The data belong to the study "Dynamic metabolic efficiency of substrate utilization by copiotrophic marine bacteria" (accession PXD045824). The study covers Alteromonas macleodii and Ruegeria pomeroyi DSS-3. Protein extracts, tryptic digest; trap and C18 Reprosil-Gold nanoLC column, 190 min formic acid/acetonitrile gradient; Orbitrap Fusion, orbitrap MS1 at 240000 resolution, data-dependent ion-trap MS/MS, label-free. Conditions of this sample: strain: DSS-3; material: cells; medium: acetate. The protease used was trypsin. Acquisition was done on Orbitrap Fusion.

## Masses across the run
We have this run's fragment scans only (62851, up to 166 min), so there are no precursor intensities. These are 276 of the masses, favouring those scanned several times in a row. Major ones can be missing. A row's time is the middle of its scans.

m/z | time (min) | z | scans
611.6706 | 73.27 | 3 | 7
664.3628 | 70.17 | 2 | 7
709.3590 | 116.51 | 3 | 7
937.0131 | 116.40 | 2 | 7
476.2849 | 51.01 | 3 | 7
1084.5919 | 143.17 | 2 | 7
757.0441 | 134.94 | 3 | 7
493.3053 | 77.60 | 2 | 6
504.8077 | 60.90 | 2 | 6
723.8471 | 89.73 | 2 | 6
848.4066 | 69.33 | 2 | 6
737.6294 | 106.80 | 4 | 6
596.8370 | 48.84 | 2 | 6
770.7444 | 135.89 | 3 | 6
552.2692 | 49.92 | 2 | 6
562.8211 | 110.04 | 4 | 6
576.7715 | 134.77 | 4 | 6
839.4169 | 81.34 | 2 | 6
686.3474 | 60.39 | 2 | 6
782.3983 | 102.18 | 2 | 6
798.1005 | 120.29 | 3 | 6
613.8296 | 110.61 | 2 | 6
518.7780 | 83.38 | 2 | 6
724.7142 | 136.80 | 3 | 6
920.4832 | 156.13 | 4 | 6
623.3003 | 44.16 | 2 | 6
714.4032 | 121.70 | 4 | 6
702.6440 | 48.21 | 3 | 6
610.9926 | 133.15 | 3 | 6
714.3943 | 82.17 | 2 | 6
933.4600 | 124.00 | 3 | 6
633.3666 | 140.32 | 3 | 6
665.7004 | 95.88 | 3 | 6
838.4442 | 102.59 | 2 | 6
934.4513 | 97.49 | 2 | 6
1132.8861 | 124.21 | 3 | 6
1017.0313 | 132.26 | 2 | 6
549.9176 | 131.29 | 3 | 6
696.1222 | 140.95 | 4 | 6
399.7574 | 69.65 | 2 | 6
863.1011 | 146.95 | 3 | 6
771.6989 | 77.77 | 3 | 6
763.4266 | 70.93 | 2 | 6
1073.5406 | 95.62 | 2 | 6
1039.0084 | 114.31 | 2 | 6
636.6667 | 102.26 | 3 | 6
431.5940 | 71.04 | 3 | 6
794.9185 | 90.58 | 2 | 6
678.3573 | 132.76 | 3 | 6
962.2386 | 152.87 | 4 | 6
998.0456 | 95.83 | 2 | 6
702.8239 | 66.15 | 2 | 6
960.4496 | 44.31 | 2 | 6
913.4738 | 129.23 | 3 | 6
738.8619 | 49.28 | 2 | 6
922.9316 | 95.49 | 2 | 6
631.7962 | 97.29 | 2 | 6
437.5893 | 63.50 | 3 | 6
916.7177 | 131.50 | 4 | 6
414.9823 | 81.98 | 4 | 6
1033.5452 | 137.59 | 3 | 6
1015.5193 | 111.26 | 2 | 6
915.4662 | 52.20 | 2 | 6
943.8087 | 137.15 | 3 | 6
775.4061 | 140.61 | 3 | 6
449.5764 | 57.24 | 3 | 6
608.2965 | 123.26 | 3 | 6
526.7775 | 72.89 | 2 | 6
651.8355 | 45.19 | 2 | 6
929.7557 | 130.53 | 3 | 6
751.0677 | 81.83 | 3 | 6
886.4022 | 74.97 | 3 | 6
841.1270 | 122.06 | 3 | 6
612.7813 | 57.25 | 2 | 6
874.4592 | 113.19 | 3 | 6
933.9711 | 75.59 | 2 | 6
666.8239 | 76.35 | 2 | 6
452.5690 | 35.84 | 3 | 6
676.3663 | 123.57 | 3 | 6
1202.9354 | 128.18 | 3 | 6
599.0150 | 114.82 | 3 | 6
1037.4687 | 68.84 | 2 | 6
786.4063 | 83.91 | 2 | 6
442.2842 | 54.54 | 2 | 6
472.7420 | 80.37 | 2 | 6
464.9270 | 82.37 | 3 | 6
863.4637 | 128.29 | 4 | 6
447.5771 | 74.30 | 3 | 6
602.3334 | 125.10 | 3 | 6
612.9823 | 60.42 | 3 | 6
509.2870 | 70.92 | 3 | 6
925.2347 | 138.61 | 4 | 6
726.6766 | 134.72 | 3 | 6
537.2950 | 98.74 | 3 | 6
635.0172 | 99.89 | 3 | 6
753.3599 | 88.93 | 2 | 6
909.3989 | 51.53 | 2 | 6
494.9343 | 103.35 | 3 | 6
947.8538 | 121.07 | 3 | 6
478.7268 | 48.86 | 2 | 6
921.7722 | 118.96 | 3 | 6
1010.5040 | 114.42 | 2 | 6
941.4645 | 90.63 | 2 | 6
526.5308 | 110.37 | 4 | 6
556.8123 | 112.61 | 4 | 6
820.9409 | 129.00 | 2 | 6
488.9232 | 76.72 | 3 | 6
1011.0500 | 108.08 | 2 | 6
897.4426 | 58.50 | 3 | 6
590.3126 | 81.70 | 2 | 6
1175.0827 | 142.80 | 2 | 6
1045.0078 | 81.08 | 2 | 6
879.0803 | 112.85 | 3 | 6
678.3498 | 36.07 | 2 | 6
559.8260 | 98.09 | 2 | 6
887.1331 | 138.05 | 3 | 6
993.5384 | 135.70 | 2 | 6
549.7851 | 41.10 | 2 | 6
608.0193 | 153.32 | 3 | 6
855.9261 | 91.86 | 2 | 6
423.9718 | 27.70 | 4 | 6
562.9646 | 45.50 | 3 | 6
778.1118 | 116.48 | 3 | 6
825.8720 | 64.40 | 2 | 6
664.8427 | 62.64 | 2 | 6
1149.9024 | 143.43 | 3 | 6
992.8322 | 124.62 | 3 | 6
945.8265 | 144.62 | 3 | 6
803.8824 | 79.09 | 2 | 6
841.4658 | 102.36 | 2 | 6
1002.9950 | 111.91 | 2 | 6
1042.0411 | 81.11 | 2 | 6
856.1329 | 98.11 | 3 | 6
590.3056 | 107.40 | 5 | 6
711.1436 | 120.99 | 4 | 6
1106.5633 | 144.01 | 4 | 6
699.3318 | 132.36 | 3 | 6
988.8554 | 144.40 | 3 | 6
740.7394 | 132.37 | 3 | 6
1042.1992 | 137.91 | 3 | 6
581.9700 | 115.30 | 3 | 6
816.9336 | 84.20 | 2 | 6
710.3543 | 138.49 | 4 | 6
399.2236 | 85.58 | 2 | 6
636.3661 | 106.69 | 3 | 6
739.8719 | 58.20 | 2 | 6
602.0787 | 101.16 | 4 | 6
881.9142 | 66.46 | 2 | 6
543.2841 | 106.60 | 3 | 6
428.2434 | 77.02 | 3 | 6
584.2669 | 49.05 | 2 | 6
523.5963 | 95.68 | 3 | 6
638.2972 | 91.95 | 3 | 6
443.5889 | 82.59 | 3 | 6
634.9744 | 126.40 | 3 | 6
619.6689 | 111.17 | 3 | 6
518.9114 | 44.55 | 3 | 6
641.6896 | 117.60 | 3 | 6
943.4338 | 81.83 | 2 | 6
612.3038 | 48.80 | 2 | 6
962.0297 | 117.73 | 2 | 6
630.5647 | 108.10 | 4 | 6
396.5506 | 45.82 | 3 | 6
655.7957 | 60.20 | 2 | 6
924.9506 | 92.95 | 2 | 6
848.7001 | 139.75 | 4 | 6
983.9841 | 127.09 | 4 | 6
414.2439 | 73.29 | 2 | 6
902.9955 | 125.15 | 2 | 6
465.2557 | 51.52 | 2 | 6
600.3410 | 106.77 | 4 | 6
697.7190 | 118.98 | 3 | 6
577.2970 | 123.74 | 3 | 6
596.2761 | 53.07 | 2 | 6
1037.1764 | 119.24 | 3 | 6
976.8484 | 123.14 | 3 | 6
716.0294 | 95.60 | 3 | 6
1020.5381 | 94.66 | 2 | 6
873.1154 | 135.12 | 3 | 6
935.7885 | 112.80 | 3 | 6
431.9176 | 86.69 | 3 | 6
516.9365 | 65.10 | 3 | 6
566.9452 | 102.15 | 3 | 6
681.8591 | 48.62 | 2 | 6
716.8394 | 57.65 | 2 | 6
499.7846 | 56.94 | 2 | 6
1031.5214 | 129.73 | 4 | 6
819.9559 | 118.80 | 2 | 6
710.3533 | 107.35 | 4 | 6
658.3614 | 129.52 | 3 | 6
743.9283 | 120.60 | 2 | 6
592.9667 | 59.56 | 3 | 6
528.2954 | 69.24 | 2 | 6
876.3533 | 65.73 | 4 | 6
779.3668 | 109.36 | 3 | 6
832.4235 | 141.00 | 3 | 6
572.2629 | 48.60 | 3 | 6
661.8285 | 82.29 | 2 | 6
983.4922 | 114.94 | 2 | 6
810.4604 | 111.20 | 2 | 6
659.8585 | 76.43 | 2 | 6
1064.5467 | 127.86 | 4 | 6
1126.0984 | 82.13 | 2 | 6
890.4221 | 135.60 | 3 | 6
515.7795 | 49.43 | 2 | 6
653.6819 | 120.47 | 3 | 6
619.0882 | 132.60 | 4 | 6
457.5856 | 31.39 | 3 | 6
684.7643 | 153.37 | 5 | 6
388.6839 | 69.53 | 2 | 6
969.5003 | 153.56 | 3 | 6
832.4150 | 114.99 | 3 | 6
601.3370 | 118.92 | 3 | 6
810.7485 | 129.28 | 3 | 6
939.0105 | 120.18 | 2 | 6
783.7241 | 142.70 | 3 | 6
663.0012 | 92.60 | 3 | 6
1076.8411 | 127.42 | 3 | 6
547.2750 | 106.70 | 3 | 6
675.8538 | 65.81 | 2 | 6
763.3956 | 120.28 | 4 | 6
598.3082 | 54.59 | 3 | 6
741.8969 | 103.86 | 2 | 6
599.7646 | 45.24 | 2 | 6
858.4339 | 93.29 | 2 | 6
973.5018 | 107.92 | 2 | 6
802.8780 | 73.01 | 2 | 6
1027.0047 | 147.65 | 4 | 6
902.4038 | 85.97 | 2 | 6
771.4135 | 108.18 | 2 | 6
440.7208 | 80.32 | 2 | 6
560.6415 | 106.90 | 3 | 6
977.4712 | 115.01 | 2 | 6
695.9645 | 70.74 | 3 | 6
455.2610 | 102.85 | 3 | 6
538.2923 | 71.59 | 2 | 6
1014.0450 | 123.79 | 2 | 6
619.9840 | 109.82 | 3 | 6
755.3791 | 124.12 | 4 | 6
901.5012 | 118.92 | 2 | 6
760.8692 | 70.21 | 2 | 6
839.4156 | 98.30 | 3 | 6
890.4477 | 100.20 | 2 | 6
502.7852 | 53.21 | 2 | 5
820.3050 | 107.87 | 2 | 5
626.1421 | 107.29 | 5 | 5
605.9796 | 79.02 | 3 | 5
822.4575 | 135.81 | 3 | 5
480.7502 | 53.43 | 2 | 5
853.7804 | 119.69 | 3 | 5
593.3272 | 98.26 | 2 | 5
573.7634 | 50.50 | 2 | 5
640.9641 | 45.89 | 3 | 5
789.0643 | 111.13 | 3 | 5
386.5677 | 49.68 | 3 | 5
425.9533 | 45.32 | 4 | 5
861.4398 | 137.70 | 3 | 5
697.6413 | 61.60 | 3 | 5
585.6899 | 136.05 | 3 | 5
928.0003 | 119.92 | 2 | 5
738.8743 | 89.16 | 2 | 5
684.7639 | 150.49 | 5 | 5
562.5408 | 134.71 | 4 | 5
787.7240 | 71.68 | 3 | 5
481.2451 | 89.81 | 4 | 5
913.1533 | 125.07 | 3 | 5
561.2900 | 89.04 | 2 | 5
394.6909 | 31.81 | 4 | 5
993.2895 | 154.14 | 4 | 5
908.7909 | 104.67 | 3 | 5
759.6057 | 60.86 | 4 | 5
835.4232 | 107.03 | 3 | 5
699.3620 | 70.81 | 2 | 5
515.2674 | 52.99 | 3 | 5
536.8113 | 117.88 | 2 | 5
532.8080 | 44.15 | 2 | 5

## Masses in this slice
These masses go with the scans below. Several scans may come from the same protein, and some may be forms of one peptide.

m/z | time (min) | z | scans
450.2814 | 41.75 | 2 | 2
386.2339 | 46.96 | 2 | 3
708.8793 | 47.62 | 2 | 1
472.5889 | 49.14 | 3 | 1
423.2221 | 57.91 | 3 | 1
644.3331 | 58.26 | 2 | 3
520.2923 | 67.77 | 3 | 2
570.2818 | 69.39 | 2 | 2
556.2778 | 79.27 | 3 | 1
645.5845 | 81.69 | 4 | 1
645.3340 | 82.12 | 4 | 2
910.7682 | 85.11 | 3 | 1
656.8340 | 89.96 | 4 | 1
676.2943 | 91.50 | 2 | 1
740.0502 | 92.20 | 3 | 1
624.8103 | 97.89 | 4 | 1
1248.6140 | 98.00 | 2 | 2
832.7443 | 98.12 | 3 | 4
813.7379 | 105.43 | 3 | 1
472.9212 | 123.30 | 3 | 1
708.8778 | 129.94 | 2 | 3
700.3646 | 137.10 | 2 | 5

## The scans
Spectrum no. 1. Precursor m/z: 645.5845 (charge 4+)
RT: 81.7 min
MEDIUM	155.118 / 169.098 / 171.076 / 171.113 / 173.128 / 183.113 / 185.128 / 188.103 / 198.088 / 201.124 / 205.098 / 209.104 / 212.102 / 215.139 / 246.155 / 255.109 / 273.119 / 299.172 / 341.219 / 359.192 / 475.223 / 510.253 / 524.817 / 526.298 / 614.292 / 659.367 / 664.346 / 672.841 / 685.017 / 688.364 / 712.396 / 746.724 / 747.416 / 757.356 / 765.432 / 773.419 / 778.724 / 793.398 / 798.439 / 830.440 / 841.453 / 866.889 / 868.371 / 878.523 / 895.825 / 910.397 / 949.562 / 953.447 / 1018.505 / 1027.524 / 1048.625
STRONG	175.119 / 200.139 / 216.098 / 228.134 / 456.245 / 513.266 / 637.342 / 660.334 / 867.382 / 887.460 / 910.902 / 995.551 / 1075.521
Proposed peptide: NIIANPNC[Carbamidomethyl]STAQM[Oxidation]VVALKPLHDR as its M+1 isotope - 90%
Identified fragments: {"y1": 175.12, "y5": 637.34, "y6": 765.43, "y7": 878.52, "y8": 949.56, "y9": 1048.63, "y9++": 524.82, "y13++": 747.42, "y15++": 841.45, "y18+++": 685.02, "b2": 228.13, "b3": 341.22, "b5": 526.30, "y2-NH3": 273.12, "y3-H2O++": 205.10, "y18-NH3++": 1018.51, "y19-NH3++": 1075.52, "a2": 200.14, "internal IAN": 299.17}

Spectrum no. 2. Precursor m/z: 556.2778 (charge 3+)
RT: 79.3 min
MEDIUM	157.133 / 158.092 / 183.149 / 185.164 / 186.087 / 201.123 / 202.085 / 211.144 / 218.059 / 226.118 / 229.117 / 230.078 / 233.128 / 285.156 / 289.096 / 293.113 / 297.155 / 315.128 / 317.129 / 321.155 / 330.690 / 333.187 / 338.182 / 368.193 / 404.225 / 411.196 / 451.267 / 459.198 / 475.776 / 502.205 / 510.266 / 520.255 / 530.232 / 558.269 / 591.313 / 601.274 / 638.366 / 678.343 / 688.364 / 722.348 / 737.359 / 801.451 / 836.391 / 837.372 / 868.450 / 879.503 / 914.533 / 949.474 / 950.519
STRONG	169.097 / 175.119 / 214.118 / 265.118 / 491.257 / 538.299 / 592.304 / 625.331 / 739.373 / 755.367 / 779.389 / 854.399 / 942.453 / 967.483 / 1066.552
Proposed peptide: AAAAGC[Carbamidomethyl]VVIDNSSLYR - 99%
Identified fragments: {"y1": 175.12, "y2": 338.18, "y3": 451.27, "y4": 538.30, "y5": 625.33, "y6": 739.37, "y7": 854.40, "y8": 967.48, "y9": 1066.55, "b3": 214.12, "b4": 285.16, "b6": 502.21, "b7": 601.27, "y1-NH3": 158.09, "y2-NH3": 321.16, "y6-NH3": 722.35, "y7-H2O": 836.39, "y7-NH3": 837.37, "y8-H2O": 949.47, "internal SL": 201.12, "internal GC[Carbamidomethyl]": 218.06, "internal ID": 229.12, "internal DN": 230.08, "internal AGC[Carbamidomethyl]": 289.10, "internal GC[Carbamidomethyl]V": 317.13}
Probable co-eluting peptide: LKDAYPILYTSATGR, charge 3, m/z 556.97; its peaks: y3 333.19, y4 404.23, y5 491.26, b5 591.31, y6 592.30, b6 688.36, y7 755.37, b7 801.45, y8 868.45, b8 914.53

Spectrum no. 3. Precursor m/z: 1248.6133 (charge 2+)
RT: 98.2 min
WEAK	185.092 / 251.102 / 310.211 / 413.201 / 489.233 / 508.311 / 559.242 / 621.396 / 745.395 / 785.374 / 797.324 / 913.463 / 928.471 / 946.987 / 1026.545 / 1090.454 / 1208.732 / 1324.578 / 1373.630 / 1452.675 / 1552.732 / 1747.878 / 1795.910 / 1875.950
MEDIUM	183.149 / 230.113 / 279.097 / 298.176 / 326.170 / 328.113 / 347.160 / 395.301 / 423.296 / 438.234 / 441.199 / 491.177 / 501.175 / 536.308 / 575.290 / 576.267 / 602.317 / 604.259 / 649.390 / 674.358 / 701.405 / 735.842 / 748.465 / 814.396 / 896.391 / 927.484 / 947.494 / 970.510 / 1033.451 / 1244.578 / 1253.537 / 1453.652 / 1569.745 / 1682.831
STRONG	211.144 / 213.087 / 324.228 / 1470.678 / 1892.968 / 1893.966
Proposed peptide: YDPDIPLIVPEC[Carbamidomethyl]NPQAVHGYAK - 99%
Identified fragments: {"y4": 438.23, "y5": 575.29, "y6": 674.36, "y7": 745.40, "y9": 970.51, "y11": 1244.58, "y12": 1373.63, "y13": 1470.68, "y13++": 735.84, "y14": 1569.75, "y14++": 785.37, "y15": 1682.83, "y16": 1795.91, "y17": 1892.97, "y17++": 946.99, "b2": 279.10, "b4": 491.18, "b5": 604.26, "b7": 814.40, "b8": 927.48, "b9": 1026.55, "y13-H2O": 1452.68, "y13-NH3": 1453.65, "y14-NH3": 1552.73, "y17-NH3": 1875.95, "a2": 251.10, "a5": 576.27, "internal IP-CO": 183.15, "internal DP-CO": 185.09, "internal IP": 211.14, "internal DP": 213.09, "internal IVP": 310.21, "internal IPL": 324.23, "internal PDI": 326.17, "internal DPD": 328.11, "internal PLIV": 423.30, "internal DPDI": 441.20, "internal PEC[Carbamidomethyl]N": 501.18, "internal PDIPL": 536.31, "internal PDIPLI": 649.39, "y17++ isotope": 947.49, "y17 isotope": 1893.97}

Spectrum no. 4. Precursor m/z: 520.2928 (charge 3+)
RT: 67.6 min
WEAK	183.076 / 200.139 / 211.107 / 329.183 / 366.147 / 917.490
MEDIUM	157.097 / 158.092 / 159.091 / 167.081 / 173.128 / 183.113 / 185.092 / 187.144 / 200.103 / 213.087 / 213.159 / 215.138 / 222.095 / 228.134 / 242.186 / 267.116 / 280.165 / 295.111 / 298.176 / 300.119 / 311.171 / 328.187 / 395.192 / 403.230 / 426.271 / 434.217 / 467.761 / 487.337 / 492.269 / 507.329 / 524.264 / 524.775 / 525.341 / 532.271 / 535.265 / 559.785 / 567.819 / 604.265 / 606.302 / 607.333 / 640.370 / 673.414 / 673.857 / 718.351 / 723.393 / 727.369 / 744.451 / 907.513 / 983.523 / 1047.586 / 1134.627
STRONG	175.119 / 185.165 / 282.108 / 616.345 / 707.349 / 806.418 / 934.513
Proposed peptide: IVDPSIKVTATC[Carbamidomethyl]VR - 99%
Identified fragments: {"y1": 175.12, "y3": 434.22, "y4": 535.27, "y5": 606.30, "y6": 707.35, "y7": 806.42, "y8": 934.51, "y8++": 467.76, "y10": 1134.63, "y10++": 567.82, "y11++": 616.35, "y12++": 673.86, "y13++": 723.39, "b2": 213.16, "b3": 328.19, "y1-NH3": 158.09, "y8-NH3": 917.49, "a2": 185.17, "internal PS-CO": 157.10, "internal PS-H2O": 167.08, "internal PS": 185.09, "internal DP": 213.09, "internal IK": 242.19, "internal PSI-H2O": 280.17, "internal DPS-H2O": 282.11, "internal PSI": 298.18, "internal DPS": 300.12, "internal PSIK": 426.27, "internal PSIKV": 525.34}

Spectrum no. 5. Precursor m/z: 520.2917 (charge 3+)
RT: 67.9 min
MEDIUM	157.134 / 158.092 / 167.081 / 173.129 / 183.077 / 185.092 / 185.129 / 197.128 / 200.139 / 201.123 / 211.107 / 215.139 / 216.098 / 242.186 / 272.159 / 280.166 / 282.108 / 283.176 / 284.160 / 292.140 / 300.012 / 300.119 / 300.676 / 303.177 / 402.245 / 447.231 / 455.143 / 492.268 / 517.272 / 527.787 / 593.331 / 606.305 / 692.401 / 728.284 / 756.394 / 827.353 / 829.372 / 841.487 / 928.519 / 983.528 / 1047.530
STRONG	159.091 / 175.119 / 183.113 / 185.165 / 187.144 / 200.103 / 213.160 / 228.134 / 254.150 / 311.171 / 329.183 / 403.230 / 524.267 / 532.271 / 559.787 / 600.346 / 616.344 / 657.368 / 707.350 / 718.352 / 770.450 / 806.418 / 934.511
The same precursor as scan 4 and at about the same time. Recurring here: that scan's b2, y1, y5, y6, y7, y8 and y11++.
Proposed peptide: IVDPSIKVTATC[Carbamidomethyl]VR - 99%
Identified fragments: {"y1": 175.12, "y5": 606.31, "y6": 707.35, "y7": 806.42, "y8": 934.51, "y11++": 616.34, "b2": 213.16, "y1-NH3": 158.09, "a2": 185.17, "internal VTA-H2O": 254.15, "internal VTA": 272.16, "internal DPS-H2O": 282.11, "internal DPS": 300.12}

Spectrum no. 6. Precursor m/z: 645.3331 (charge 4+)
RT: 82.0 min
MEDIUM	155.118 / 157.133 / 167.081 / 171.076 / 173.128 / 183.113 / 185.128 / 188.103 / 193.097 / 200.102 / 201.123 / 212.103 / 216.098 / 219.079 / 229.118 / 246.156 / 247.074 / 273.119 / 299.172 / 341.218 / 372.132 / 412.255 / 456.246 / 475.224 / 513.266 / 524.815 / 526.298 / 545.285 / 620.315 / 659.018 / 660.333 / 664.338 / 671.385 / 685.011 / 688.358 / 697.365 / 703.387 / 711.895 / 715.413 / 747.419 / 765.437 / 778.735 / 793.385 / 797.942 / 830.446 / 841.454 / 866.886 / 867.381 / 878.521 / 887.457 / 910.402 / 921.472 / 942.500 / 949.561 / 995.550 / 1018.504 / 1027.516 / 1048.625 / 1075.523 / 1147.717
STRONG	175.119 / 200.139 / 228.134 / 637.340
Proposed peptide: NIIANPNC[Carbamidomethyl]STAQM[Oxidation]VVALKPLHDR - 99%
Identified fragments: {"y1": 175.12, "y5": 637.34, "y6": 765.44, "y7": 878.52, "y8": 949.56, "y9": 1048.63, "y9++": 524.82, "y12++": 711.90, "y13++": 747.42, "y14++": 797.94, "y15++": 841.45, "y16++": 921.47, "y18+++": 685.01, "b2": 228.13, "b3": 341.22, "b4": 412.26, "b5": 526.30, "y2-NH3": 273.12, "y5-NH3": 620.32, "y12-NH3++": 703.39, "y13-CH4SO++": 715.41, "y18-NH3++": 1018.50, "y19-NH3++": 1075.52, "a2": 200.14, "internal IA-CO": 157.13, "internal IA": 185.13, "internal AQ": 200.10, "internal NP": 212.10, "internal IAN": 299.17, "internal PNC[Carbamidomethyl]": 372.13}

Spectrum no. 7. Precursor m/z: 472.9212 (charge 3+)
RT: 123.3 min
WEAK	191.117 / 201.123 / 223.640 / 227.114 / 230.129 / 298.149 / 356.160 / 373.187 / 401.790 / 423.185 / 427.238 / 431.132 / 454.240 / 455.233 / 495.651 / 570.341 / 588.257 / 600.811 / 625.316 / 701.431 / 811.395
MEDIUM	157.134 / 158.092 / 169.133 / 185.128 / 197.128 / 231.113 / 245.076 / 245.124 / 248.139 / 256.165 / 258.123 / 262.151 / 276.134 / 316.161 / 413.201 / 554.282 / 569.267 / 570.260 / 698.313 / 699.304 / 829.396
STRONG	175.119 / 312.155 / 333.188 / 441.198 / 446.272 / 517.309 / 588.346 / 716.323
Proposed peptide: QFPVDEIAALASR - 99%
Identified fragments: {"y1": 175.12, "y2": 262.15, "y3": 333.19, "y4": 446.27, "y4++": 223.64, "y5": 517.31, "y6": 588.35, "y7": 701.43, "b2": 276.13, "b3": 373.19, "b6": 716.32, "y1-NH3": 158.09, "y2-NH3": 245.12, "y3-NH3": 316.16, "y6-H2O": 570.34, "b2-H2O": 258.12, "b3-NH3": 356.16, "b4-H2O": 454.24, "b4-NH3": 455.23, "b5-H2O": 569.27, "b5-NH3": 570.26, "b6-H2O": 698.31, "b6-NH3": 699.30, "b7-H2O": 811.40, "a2": 248.14, "internal IA-CO": 157.13, "internal PV-CO": 169.13, "internal IA": 185.13, "internal PV": 197.13, "internal DE": 245.08, "internal IAA": 256.17, "internal PVD": 312.16, "internal PVDE": 441.20, "internal PVDEI": 554.28, "internal PVDEIA": 625.32}

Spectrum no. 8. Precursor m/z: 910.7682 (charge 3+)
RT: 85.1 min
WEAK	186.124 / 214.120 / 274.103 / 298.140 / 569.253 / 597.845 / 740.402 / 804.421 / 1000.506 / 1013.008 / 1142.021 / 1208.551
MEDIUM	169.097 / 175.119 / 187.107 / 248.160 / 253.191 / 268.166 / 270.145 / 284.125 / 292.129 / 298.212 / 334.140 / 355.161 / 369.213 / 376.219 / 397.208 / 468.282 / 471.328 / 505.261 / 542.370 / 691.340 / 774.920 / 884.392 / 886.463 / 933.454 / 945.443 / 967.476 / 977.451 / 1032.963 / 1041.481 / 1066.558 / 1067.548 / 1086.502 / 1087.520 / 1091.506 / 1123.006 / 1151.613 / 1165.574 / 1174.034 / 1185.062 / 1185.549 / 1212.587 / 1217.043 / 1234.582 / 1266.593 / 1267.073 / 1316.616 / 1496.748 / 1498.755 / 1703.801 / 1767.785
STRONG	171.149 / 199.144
Proposed peptide: VVVSTYQSVSGAGKDGM[Oxidation]DELWEQTK - 99%
Identified fragments: {"y2": 248.16, "y3": 376.22, "y4": 505.26, "y5": 691.34, "y6": 804.42, "y16": 1767.79, "y16++": 884.39, "y18++": 977.45, "y19++": 1041.48, "y20++": 1123.01, "y22++": 1217.04, "y23++": 1266.59, "b2": 199.14, "b3": 298.21, "y18-CH4SO++": 945.44, "y19-NH3++": 1032.96, "y23-CH4SO++": 1234.58, "b5-H2O": 468.28, "a2": 171.15, "internal VS-H2O": 169.10, "internal GK": 186.12, "internal VS": 187.11, "internal YQ": 292.13}

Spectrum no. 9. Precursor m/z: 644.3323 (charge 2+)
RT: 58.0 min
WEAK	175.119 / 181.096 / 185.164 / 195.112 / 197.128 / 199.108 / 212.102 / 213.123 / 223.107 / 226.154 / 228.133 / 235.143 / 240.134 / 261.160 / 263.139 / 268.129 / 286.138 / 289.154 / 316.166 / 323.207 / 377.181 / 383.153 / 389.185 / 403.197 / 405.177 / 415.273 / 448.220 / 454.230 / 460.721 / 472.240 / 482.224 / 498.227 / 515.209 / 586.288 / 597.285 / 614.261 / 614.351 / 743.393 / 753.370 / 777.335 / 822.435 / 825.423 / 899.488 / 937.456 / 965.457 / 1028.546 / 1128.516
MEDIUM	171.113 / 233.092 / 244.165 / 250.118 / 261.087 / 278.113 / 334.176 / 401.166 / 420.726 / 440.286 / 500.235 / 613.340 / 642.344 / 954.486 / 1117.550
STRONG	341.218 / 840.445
Proposed peptide: AVYNPTSDVPPK - 99%
Identified fragments: {"y2": 244.17, "y3": 341.22, "y4": 440.29, "y6": 642.34, "y7": 743.39, "y8": 840.45, "y8++": 420.73, "y9": 954.49, "y10": 1117.55, "b2": 171.11, "b3": 334.18, "b4": 448.22, "y2-H2O": 226.15, "y3-H2O": 323.21, "y8-H2O": 822.44, "y9-NH3": 937.46, "b3-H2O": 316.17, "internal PT-H2O": 181.10, "internal PP": 195.11, "internal VP": 197.13, "internal PT": 199.11, "internal NP": 212.10, "internal VY-CO": 235.14, "internal YN-CO": 250.12, "internal VY": 263.14, "internal PTS-H2O": 268.13, "internal YN": 278.11, "internal PTS": 286.14, "internal VYN": 377.18, "internal PTSD": 401.17, "internal PTSDV": 500.24, "internal PTSDVP": 597.29}

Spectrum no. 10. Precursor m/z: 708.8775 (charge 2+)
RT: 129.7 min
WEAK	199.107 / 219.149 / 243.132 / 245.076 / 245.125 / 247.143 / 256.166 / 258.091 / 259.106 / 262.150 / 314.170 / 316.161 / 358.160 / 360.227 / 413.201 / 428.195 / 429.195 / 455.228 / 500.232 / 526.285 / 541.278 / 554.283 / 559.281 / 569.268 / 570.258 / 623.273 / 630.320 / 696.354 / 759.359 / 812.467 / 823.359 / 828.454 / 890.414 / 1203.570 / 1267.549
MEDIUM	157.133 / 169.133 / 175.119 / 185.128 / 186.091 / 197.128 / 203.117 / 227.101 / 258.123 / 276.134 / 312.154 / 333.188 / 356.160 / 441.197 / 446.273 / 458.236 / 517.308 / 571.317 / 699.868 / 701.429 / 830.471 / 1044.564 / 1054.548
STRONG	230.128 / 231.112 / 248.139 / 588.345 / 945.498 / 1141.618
The same neutral mass as scan 7, at another charge, but 6 min later. The peaks in common include scan 7's b2, y1, y2, y3, y4, y5, y6 and y7.
Proposed peptide: QFPVDEIAALASR - 99%
Identified fragments: {"y1": 175.12, "y2": 262.15, "y3": 333.19, "y4": 446.27, "y5": 517.31, "y6": 588.35, "y7": 701.43, "y8": 830.47, "y9": 945.50, "y10": 1044.56, "y11": 1141.62, "y11++": 571.32, "b2": 276.13, "y2-NH3": 245.13, "y3-NH3": 316.16, "y8-H2O": 812.47, "b2-H2O": 258.12, "b2-NH3": 259.11, "b3-NH3": 356.16, "b4-NH3": 455.23, "b5-H2O": 569.27, "b5-NH3": 570.26, "a2": 248.14, "parent-H2O++": 699.87, "internal IA-CO": 157.13, "internal PV-CO": 169.13, "internal IA": 185.13, "internal PV": 197.13, "internal EI": 243.13, "internal DE": 245.08, "internal IAA": 256.17, "internal PVD": 312.15, "internal EIA": 314.17, "internal DEI": 358.16, "internal DEIA": 429.20, "internal PVDE": 441.20, "internal PVDEI": 554.28}

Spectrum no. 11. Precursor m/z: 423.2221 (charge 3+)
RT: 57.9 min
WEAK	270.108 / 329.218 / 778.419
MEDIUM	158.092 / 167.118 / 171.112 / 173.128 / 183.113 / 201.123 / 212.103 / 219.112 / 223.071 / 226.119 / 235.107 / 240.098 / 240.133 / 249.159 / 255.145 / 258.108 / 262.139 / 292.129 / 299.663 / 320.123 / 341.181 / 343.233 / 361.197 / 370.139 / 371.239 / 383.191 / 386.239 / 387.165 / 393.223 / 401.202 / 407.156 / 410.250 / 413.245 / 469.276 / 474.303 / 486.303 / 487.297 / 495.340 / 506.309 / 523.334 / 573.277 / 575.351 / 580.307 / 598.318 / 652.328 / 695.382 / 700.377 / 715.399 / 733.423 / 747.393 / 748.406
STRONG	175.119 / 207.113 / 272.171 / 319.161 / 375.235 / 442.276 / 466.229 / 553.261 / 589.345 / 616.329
Proposed peptide: KSLGTEVSFGDK - 99%
Identified fragments: {"y2": 262.14, "y3": 319.16, "y4": 466.23, "y5": 553.26, "y6": 652.33, "b3": 329.22, "b4": 386.24, "b6": 616.33, "b7": 715.40, "b5-H2O": 469.28, "b6-H2O": 598.32, "b6-H2O++": 299.66, "internal SFG": 292.13, "internal FGD": 320.12, "internal LGTE": 401.20, "internal SFGD": 407.16}

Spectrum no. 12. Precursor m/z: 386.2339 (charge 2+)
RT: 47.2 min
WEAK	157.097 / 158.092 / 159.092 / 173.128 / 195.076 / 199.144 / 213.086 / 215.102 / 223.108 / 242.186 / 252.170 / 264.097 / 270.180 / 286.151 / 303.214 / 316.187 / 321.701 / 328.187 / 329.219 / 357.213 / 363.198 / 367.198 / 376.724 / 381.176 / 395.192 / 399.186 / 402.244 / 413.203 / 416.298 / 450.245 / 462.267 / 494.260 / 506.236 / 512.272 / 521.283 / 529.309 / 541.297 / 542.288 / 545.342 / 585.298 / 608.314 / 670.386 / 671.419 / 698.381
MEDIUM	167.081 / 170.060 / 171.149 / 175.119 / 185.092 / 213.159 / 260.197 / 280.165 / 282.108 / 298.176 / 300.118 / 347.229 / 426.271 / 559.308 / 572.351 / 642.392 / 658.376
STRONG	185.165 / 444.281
Compared with scan 4, the neutral mass is about 787.40 Da lighter. Shared peaks include scan 4's b2 and b3. Moved by the same mass: scan 4's y10 to 347.23 (y3 here).
Proposed peptide: IVDPSIK - 99%
Identified fragments: {"y2": 260.20, "y3": 347.23, "y4": 444.28, "y5": 559.31, "y6": 658.38, "b2": 213.16, "b3": 328.19, "b5": 512.27, "y2-H2O": 242.19, "y3-H2O": 329.22, "y4-H2O": 426.27, "y5-H2O": 541.30, "b5-H2O": 494.26, "a2": 185.17, "internal PS-CO": 157.10, "internal PS-H2O": 167.08, "internal PS": 185.09, "internal DP": 213.09, "internal VD": 215.10, "internal PSI-H2O": 280.17, "internal DPS-H2O": 282.11, "internal PSI": 298.18, "internal DPS": 300.12, "internal VDPS": 399.19, "internal DPSI": 413.20}

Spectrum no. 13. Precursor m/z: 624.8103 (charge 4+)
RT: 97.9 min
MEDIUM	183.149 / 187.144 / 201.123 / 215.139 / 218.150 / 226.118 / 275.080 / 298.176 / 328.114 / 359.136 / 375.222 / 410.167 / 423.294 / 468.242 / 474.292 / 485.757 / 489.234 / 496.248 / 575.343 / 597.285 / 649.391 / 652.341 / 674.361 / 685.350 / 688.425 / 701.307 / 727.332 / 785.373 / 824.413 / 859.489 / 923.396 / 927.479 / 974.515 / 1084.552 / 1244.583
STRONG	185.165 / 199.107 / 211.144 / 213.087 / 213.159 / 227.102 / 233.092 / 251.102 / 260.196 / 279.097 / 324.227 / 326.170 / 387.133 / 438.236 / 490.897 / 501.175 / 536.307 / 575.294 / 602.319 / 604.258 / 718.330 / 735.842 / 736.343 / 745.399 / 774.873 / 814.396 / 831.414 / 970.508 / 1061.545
The same neutral mass as scan 3, at another charge and at about the same time. The peaks in common include scan 3's y4, y5, y6, y7, y9, y11, y13++ and y14++.
Proposed peptide: YDPDIPLIVPEC[Carbamidomethyl]NPQAVHGYAK - 99%
Identified fragments: {"y2": 218.15, "y4": 438.24, "y5": 575.29, "y6": 674.36, "y7": 745.40, "y9": 970.51, "y9++": 485.76, "y10": 1084.55, "y11": 1244.58, "y13++": 735.84, "y13+++": 490.90, "y14++": 785.37, "b2": 279.10, "b5": 604.26, "b6": 701.31, "b7": 814.40, "b8": 927.48, "y2-NH3": 201.12, "y13-NH3++": 727.33, "a2": 251.10, "internal IPL": 324.23, "internal PDI": 326.17, "internal DPD": 328.11, "internal PEC[Carbamidomethyl]": 387.13, "internal PLIV": 423.29, "internal PEC[Carbamidomethyl]N": 501.18, "internal PDIPL": 536.31, "internal PDIPLI": 649.39, "y13++ isotope": 736.34}

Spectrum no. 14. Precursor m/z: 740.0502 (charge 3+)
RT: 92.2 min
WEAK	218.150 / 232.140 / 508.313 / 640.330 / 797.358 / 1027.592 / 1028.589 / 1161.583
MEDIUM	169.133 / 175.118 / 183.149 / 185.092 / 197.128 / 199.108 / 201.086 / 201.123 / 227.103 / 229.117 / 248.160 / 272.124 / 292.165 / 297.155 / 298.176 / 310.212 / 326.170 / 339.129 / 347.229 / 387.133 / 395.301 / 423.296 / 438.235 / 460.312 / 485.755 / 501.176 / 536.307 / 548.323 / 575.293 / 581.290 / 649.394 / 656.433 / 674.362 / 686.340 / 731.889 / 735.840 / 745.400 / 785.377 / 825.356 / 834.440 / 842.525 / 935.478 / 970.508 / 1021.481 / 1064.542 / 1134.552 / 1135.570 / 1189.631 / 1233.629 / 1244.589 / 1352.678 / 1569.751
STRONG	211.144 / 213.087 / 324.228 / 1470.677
Compared with scan 3, the neutral mass is about 278.08 Da lighter. Recurring here: that scan's y6, y7, y9, y11, y13, y13++, y14 and y14++. Shifted by that mass: that scan's b4 to 213.09 (b2 here), b5 to 326.17 (b3 here), b7 to 536.31 (b5 here), b8 to 649.39 (b6 here).
Proposed peptide: PDIPLIVPEC[Carbamidomethyl]NPQAVHGYAK - 99%
Identified fragments: {"y2": 218.15, "y4": 438.24, "y5": 575.29, "y6": 674.36, "y7": 745.40, "y9": 970.51, "y9++": 485.76, "y11": 1244.59, "y13": 1470.68, "y13++": 735.84, "y14": 1569.75, "y14++": 785.38, "b2": 213.09, "b3": 326.17, "b5": 536.31, "b6": 649.39, "y2-NH3": 201.12, "a2": 185.09, "a3": 298.18, "a5": 508.31, "internal VP-CO": 169.13, "internal IP-CO": 183.15, "internal VP": 197.13, "internal PE-CO": 199.11, "internal IP": 211.14, "internal PE": 227.10, "internal DI": 229.12, "internal PQA": 297.16, "internal IVP": 310.21, "internal IPL": 324.23, "internal PEC[Carbamidomethyl]": 387.13, "internal PLIV": 423.30, "internal PEC[Carbamidomethyl]N": 501.18}

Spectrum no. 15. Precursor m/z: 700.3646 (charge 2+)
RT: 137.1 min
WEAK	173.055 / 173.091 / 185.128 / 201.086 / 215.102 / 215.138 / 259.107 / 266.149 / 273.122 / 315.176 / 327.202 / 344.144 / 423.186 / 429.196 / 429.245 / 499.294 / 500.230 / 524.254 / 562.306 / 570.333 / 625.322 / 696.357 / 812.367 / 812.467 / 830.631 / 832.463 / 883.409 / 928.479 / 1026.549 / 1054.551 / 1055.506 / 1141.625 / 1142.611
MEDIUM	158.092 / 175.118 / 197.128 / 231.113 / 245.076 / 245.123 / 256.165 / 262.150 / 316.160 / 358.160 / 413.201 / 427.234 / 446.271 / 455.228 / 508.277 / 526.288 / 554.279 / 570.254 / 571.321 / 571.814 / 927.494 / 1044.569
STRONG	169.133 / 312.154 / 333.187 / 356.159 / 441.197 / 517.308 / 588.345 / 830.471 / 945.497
Relative to scan 10, the neutral mass is about 17.03 Da lighter. Recurring here: that scan's y3, y4, y5, y6, y8, y9, y10 and y11. Moved by the same mass: that scan's b2 to 259.11.
Proposed peptide: [Gln->pyro-Glu]-QFPVDEIAALASR - 99%
Identified fragments: {"y1": 175.12, "y2": 262.15, "y3": 333.19, "y4": 446.27, "y5": 517.31, "y6": 588.35, "y8": 830.47, "y9": 945.50, "y10": 1044.57, "y11": 1141.63, "b2": 259.11, "b3": 356.16, "b4": 455.23, "b5": 570.25, "b8": 883.41, "y1-NH3": 158.09, "y2-NH3": 245.12, "y3-H2O": 315.18, "y3-NH3": 316.16, "y4-NH3": 429.25, "y5-H2O": 499.29, "y6-H2O": 570.33, "y8-H2O": 812.47, "y9-H2O": 927.49, "y9-NH3": 928.48, "y10-H2O": 1026.55, "y11-H2O++": 562.31, "a2": 231.11, "a4": 427.23, "internal PV-CO": 169.13, "internal IA": 185.13, "internal PV": 197.13, "internal VD": 215.10, "internal DE": 245.08, "internal IAA": 256.17, "internal PVD": 312.15, "internal AALA": 327.20, "internal VDE": 344.14, "internal DEI": 358.16, "internal DEIA": 429.20, "internal PVDE": 441.20, "internal PVDEI": 554.28, "internal PVDEIA": 625.32}

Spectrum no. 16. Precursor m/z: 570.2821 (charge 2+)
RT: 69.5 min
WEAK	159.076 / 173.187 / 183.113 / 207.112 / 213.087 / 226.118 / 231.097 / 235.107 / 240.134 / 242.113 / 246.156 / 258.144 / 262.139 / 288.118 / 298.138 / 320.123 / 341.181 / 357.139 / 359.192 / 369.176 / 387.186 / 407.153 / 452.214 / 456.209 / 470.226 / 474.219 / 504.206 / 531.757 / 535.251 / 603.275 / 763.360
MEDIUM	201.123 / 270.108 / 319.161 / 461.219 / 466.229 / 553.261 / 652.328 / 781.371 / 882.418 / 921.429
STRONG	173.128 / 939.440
Relative to scan 11, the neutral mass is about 128.09 Da lighter. Recurring here: scan 11's y2, y3, y4, y5 and y6. Shifted by that mass: that scan's b3 to 201.12 (b2 here), b4 to 258.14 (b3 here).
Proposed peptide: SLGTEVSFGDK - 99%
Identified fragments: {"y2": 262.14, "y3": 319.16, "y4": 466.23, "y5": 553.26, "y6": 652.33, "y7": 781.37, "y8": 882.42, "y9": 939.44, "y9++": 470.23, "b2": 201.12, "b3": 258.14, "b4": 359.19, "y5-H2O": 535.25, "y7-H2O": 763.36, "y9-H2O": 921.43, "y9-H2O++": 461.22, "b2-H2O": 183.11, "b3-H2O": 240.13, "b4-H2O": 341.18, "a2": 173.13, "internal GT": 159.08, "internal SF-CO": 207.11, "internal TE-H2O": 213.09, "internal TE": 231.10, "internal SF": 235.11, "internal GTE-H2O": 270.11, "internal GTE": 288.12, "internal FGD": 320.12, "internal GTEV": 387.19, "internal SFGD": 407.15}

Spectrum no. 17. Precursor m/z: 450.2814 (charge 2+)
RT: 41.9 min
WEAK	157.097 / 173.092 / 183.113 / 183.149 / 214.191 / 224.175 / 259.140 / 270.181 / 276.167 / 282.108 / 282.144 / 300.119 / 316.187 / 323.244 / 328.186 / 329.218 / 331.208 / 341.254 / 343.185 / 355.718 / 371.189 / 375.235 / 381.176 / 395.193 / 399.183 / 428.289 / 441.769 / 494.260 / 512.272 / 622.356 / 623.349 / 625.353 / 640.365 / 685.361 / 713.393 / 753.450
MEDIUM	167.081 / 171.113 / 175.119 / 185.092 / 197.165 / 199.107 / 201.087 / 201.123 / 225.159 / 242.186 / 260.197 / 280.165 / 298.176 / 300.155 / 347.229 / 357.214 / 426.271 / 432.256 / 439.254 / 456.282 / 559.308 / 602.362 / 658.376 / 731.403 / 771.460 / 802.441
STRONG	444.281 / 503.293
Relative to scan 12, the neutral mass is about 128.10 Da heavier. Shared peaks include that scan's y2, y3, y4, y5 and y6. Shifted by that mass: that scan's b2 to 341.25 (b3 here), b3 to 456.28 (b4 here), b5 to 640.37 (b6 here).
Proposed peptide: KIVDPSIK - 99%
Identified fragments: {"y2": 260.20, "y3": 347.23, "y4": 444.28, "y5": 559.31, "y6": 658.38, "y7": 771.46, "b2": 242.19, "b3": 341.25, "b4": 456.28, "b6": 640.37, "b7": 753.45, "y3-H2O": 329.22, "y4-H2O": 426.27, "b2-H2O": 224.18, "b2-NH3": 225.16, "b3-H2O": 323.24, "b4-NH3": 439.25, "b6-H2O": 622.36, "a2": 214.19, "a4": 428.29, "parent-NH3++": 441.77, "internal PS-CO": 157.10, "internal PS-H2O": 167.08, "internal SI-H2O": 183.11, "internal PS": 185.09, "internal SI": 201.12, "internal PSI-H2O": 280.17, "internal DPS-H2O": 282.11, "internal PSI": 298.18, "internal DPS": 300.12, "internal IVD": 328.19}
Probable co-eluting peptide: VAEVAGVTR, charge 2, m/z 451.26; its peaks: b2 171.11, y1 175.12, y2 276.17, b3 300.16, y3 375.24, y4 432.26, y5 503.29, y6 602.36, y7 731.40, y8 802.44

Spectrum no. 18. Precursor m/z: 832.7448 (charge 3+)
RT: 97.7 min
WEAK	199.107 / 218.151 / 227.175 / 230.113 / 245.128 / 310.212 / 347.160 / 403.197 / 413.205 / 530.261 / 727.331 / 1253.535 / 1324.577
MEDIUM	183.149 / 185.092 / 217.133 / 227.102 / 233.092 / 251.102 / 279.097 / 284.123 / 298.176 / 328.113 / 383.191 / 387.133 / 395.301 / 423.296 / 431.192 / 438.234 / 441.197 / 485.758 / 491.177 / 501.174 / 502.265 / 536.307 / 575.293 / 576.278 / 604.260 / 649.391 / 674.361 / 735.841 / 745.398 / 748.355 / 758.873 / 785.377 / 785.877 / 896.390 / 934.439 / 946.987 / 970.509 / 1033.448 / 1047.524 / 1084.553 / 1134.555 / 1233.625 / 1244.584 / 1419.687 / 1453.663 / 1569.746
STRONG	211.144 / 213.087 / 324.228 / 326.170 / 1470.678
Same neutral mass as scan 13, at another charge and at about the same time. The peaks in common include scan 13's y6, y7, y9, y9++, y10, y11, y13++ and y14++.
Proposed peptide: YDPDIPLIVPEC[Carbamidomethyl]NPQAVHGYAK - 99%
Identified fragments: {"y2": 218.15, "y4": 438.23, "y5": 575.29, "y6": 674.36, "y7": 745.40, "y9": 970.51, "y9++": 485.76, "y10": 1084.55, "y11": 1244.58, "y13": 1470.68, "y13++": 735.84, "y14": 1569.75, "y14++": 785.38, "y17++": 946.99, "b2": 279.10, "b4": 491.18, "b5": 604.26, "y13-NH3": 1453.66, "y13-NH3++": 727.33, "a2": 251.10, "internal IVP": 310.21, "internal IPL": 324.23, "internal PDI": 326.17, "internal DPD": 328.11, "internal PEC[Carbamidomethyl]": 387.13, "internal PLIV": 423.30, "internal DPDI": 441.20, "internal PEC[Carbamidomethyl]N": 501.17, "internal PDIPL": 536.31, "internal PDIPLI": 649.39, "y14++ isotope": 785.88}

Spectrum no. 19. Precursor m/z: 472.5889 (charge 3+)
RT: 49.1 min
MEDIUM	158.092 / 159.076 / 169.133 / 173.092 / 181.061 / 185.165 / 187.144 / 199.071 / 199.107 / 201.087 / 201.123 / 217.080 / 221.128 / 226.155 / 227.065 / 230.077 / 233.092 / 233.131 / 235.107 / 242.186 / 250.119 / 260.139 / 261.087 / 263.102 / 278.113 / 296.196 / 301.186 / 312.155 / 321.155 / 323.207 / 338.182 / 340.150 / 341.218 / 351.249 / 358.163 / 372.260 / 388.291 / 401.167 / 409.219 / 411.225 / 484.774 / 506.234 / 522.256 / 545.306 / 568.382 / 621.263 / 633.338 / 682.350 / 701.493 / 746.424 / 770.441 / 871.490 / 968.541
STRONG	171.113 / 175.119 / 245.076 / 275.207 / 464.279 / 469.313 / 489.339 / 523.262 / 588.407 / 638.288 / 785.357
Relative to scan 9, the neutral mass is about 128.09 Da heavier. Recurring here: scan 9's b2. Moved by the same mass: scan 9's y2 to 372.26 (y3 here), y3 to 469.31 (y4 here), y4 to 568.38 (y5 here), y6 to 770.44 (y7 here), y7 to 871.49 (y8 here).
Proposed peptide: AVYNPTSDVPPKK - 99%
Identified fragments: {"y2": 275.21, "y3": 372.26, "y4": 469.31, "y5": 568.38, "y7": 770.44, "y8": 871.49, "y9": 968.54, "y9++": 484.77, "b2": 171.11, "internal DVP": 312.16, "internal PPK": 323.21, "internal PTSD": 401.17}
Probable co-eluting peptide: GTFDNAYR, charge 2, m/z 472.22; its peaks: b2 159.08, y1 175.12, y2 338.18, y3 409.22, y4 523.26, y5 638.29, y6 785.36

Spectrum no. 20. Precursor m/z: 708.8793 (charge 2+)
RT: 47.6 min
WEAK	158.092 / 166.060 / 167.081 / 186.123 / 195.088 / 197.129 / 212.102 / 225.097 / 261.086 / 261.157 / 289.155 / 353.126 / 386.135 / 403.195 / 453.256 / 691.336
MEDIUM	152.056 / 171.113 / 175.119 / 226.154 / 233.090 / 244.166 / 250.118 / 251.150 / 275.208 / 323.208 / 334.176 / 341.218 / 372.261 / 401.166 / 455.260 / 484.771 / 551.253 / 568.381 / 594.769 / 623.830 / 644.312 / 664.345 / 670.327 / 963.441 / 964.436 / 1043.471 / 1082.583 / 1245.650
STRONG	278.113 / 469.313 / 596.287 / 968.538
Proposed peptide: AVYNPTSDVPPKK as its M+1 isotope - 99%
Identified fragments: {"y2": 275.21, "y3": 372.26, "y4": 469.31, "y5": 568.38, "y9": 968.54, "y9++": 484.77, "y10": 1082.58, "y11": 1245.65, "b2": 171.11, "b3": 334.18, "y12-NH3++": 664.35, "internal VP": 197.13, "internal NP": 212.10, "internal PK": 226.15, "internal YN-CO": 250.12, "internal YN": 278.11, "internal PPK": 323.21, "internal PTSD": 401.17}

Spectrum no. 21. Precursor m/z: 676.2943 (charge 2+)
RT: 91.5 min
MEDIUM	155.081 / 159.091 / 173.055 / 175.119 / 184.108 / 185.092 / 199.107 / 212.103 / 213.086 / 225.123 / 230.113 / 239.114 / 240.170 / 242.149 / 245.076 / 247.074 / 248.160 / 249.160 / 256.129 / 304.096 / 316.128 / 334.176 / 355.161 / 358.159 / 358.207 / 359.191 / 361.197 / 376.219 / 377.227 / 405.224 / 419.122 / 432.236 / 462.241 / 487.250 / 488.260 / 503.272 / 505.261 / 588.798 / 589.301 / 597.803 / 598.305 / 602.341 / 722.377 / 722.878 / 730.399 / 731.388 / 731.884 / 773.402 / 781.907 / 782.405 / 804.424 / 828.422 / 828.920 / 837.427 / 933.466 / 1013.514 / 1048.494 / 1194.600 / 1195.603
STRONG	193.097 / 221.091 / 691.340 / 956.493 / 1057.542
Relative to scan 8, the neutral mass is about 1378.71 Da lighter. Shared peaks include that scan's y2, y3, y4, y5 and y6.
Proposed peptide: DGMDELWEQTK - 99%
Identified fragments: {"y2": 248.16, "y3": 376.22, "y4": 505.26, "y5": 691.34, "y6": 804.42, "y7": 933.47, "y8": 1048.49, "b2": 173.06, "b3": 304.10, "b4": 419.12, "y3-H2O": 358.21, "y3-NH3": 359.19, "y4-H2O": 487.25, "internal DEL": 358.16, "Imm-W": 159.09}
Probable co-eluting peptide: GYIQTPGIHTPEQVAAWR, charge 3, m/z 675.35; its peaks: y1 175.12, b2 221.09, b3 334.18, y2 361.20, y3 432.24, y4 503.27, y5 602.34, y6 730.40, y8 956.49, y9 1057.54, y10 1194.60

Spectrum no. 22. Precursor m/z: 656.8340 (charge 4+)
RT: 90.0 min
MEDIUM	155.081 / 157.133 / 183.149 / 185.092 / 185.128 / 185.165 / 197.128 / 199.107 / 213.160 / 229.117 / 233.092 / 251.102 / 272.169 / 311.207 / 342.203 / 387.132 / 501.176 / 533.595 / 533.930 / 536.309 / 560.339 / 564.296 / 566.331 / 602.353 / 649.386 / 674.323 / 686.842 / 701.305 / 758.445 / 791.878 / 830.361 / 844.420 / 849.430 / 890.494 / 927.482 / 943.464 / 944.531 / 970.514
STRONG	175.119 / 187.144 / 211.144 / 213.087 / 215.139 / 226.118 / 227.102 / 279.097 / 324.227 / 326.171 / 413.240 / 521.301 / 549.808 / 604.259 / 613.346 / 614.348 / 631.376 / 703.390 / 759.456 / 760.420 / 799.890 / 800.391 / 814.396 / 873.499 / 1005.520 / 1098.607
Compared with scan 18, this peptide measures about 128.09 Da heavier. Shared peaks include that scan's b2 and b5. Moved by the same mass, divided by the ion's charge: that scan's y4 to 566.33 (y5 here), y5 to 703.39 (y6 here), y7 to 873.50 (y8 here), y9 to 1098.61 (y10 here), y9++ to 549.81 (y10++ here).
Proposed peptide: YDPDIPLIVPEC[Carbamidomethyl]NPQAVHGYAKK - 99%
Identified fragments: {"y5": 566.33, "y6": 703.39, "y8": 873.50, "y10": 1098.61, "y10++": 549.81, "y12++": 686.84, "y14++": 799.89, "y14+++": 533.60, "y15++": 849.43, "b2": 279.10, "b5": 604.26, "b6": 701.31, "b7": 814.40, "b8": 927.48, "a2": 251.10, "internal IPL": 324.23, "internal PDI": 326.17, "internal PEC[Carbamidomethyl]": 387.13, "internal PEC[Carbamidomethyl]N": 501.18, "internal PDIPL": 536.31, "y14+++ isotope": 533.93, "y14++ isotope": 800.39}

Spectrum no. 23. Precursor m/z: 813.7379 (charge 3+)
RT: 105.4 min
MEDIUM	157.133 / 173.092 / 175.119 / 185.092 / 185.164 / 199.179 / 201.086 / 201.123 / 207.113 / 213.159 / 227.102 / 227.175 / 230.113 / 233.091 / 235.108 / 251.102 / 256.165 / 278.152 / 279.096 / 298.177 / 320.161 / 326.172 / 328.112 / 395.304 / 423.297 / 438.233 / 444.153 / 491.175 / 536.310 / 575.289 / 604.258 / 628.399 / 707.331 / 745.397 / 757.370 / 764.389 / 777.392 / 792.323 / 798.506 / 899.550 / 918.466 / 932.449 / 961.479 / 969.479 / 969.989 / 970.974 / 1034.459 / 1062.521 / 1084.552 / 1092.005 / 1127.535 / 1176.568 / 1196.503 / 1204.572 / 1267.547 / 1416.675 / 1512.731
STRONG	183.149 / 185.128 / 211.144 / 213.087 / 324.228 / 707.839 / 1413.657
Against scan 3, the neutral mass is about 57.02 Da lighter. Shared peaks include scan 3's b2, b4, b5, y4, y5 and y7. Moved by the same mass, divided by the ion's charge: that scan's y13 to 1413.66, y13++ to 707.33, y14 to 1512.73, y17++ to 918.47.
Proposed peptide: YDPDIPLIVPECNPQAVHGYAK - 90%
Identified fragments: {"y4": 438.23, "y5": 575.29, "y7": 745.40, "y10": 1084.55, "y13": 1413.66, "y13++": 707.33, "y14": 1512.73, "y17++": 918.47, "b2": 279.10, "b4": 491.18, "b5": 604.26, "y2-NH3": 201.12, "a2": 251.10, "y13++ isotope": 707.84}

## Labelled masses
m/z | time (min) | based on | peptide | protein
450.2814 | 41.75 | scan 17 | KIVDPSIK | asd
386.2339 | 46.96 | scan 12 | IVDPSIK | asd
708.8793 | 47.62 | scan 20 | AVYNPTSDVPPKK as its M+1 isotope | asd
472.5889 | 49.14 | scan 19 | AVYNPTSDVPPKK | asd
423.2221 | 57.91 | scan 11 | KSLGTEVSFGDK | asd
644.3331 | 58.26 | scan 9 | AVYNPTSDVPPK | asd
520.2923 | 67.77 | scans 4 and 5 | IVDPSIKVTATC[Carbamidomethyl]VR | asd
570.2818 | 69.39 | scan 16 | SLGTEVSFGDK | asd
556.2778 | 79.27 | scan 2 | AAAAGC[Carbamidomethyl]VVIDNSSLYR | asd
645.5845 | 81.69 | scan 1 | NIIANPNC[Carbamidomethyl]STAQM[Oxidation]VVALKPLHDR as its M+1 isotope | asd
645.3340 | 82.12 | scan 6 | NIIANPNC[Carbamidomethyl]STAQM[Oxidation]VVALKPLHDR | asd
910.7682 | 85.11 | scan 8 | VVVSTYQSVSGAGKDGM[Oxidation]DELWEQTK | asd
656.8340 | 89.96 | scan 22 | YDPDIPLIVPEC[Carbamidomethyl]NPQAVHGYAKK | asd
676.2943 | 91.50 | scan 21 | DGMDELWEQTK | asd
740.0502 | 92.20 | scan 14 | PDIPLIVPEC[Carbamidomethyl]NPQAVHGYAK | asd
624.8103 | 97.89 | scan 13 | YDPDIPLIVPEC[Carbamidomethyl]NPQAVHGYAK | asd
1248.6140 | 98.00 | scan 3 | YDPDIPLIVPEC[Carbamidomethyl]NPQAVHGYAK | asd
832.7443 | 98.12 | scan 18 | YDPDIPLIVPEC[Carbamidomethyl]NPQAVHGYAK | asd
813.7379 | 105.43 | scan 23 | YDPDIPLIVPECNPQAVHGYAK | asd
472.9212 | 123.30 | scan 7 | QFPVDEIAALASR | asd
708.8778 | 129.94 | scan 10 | QFPVDEIAALASR | asd
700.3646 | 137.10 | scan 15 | [Gln->pyro-Glu]-QFPVDEIAALASR | asd

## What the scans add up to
- Scans 1, 2, 3, 4, 5, 6, 7, 8, 9, 10, 11, 12, 13, 14, 15, 16, 17, 18, 19, 20, 21, 22 and 23: 15 peptides of Aspartate-semialdehyde dehydrogenase (asd, Q5LM52). These scans cover residues 26-50, 84-145, 151-188 and 222-236 of its 340 residues.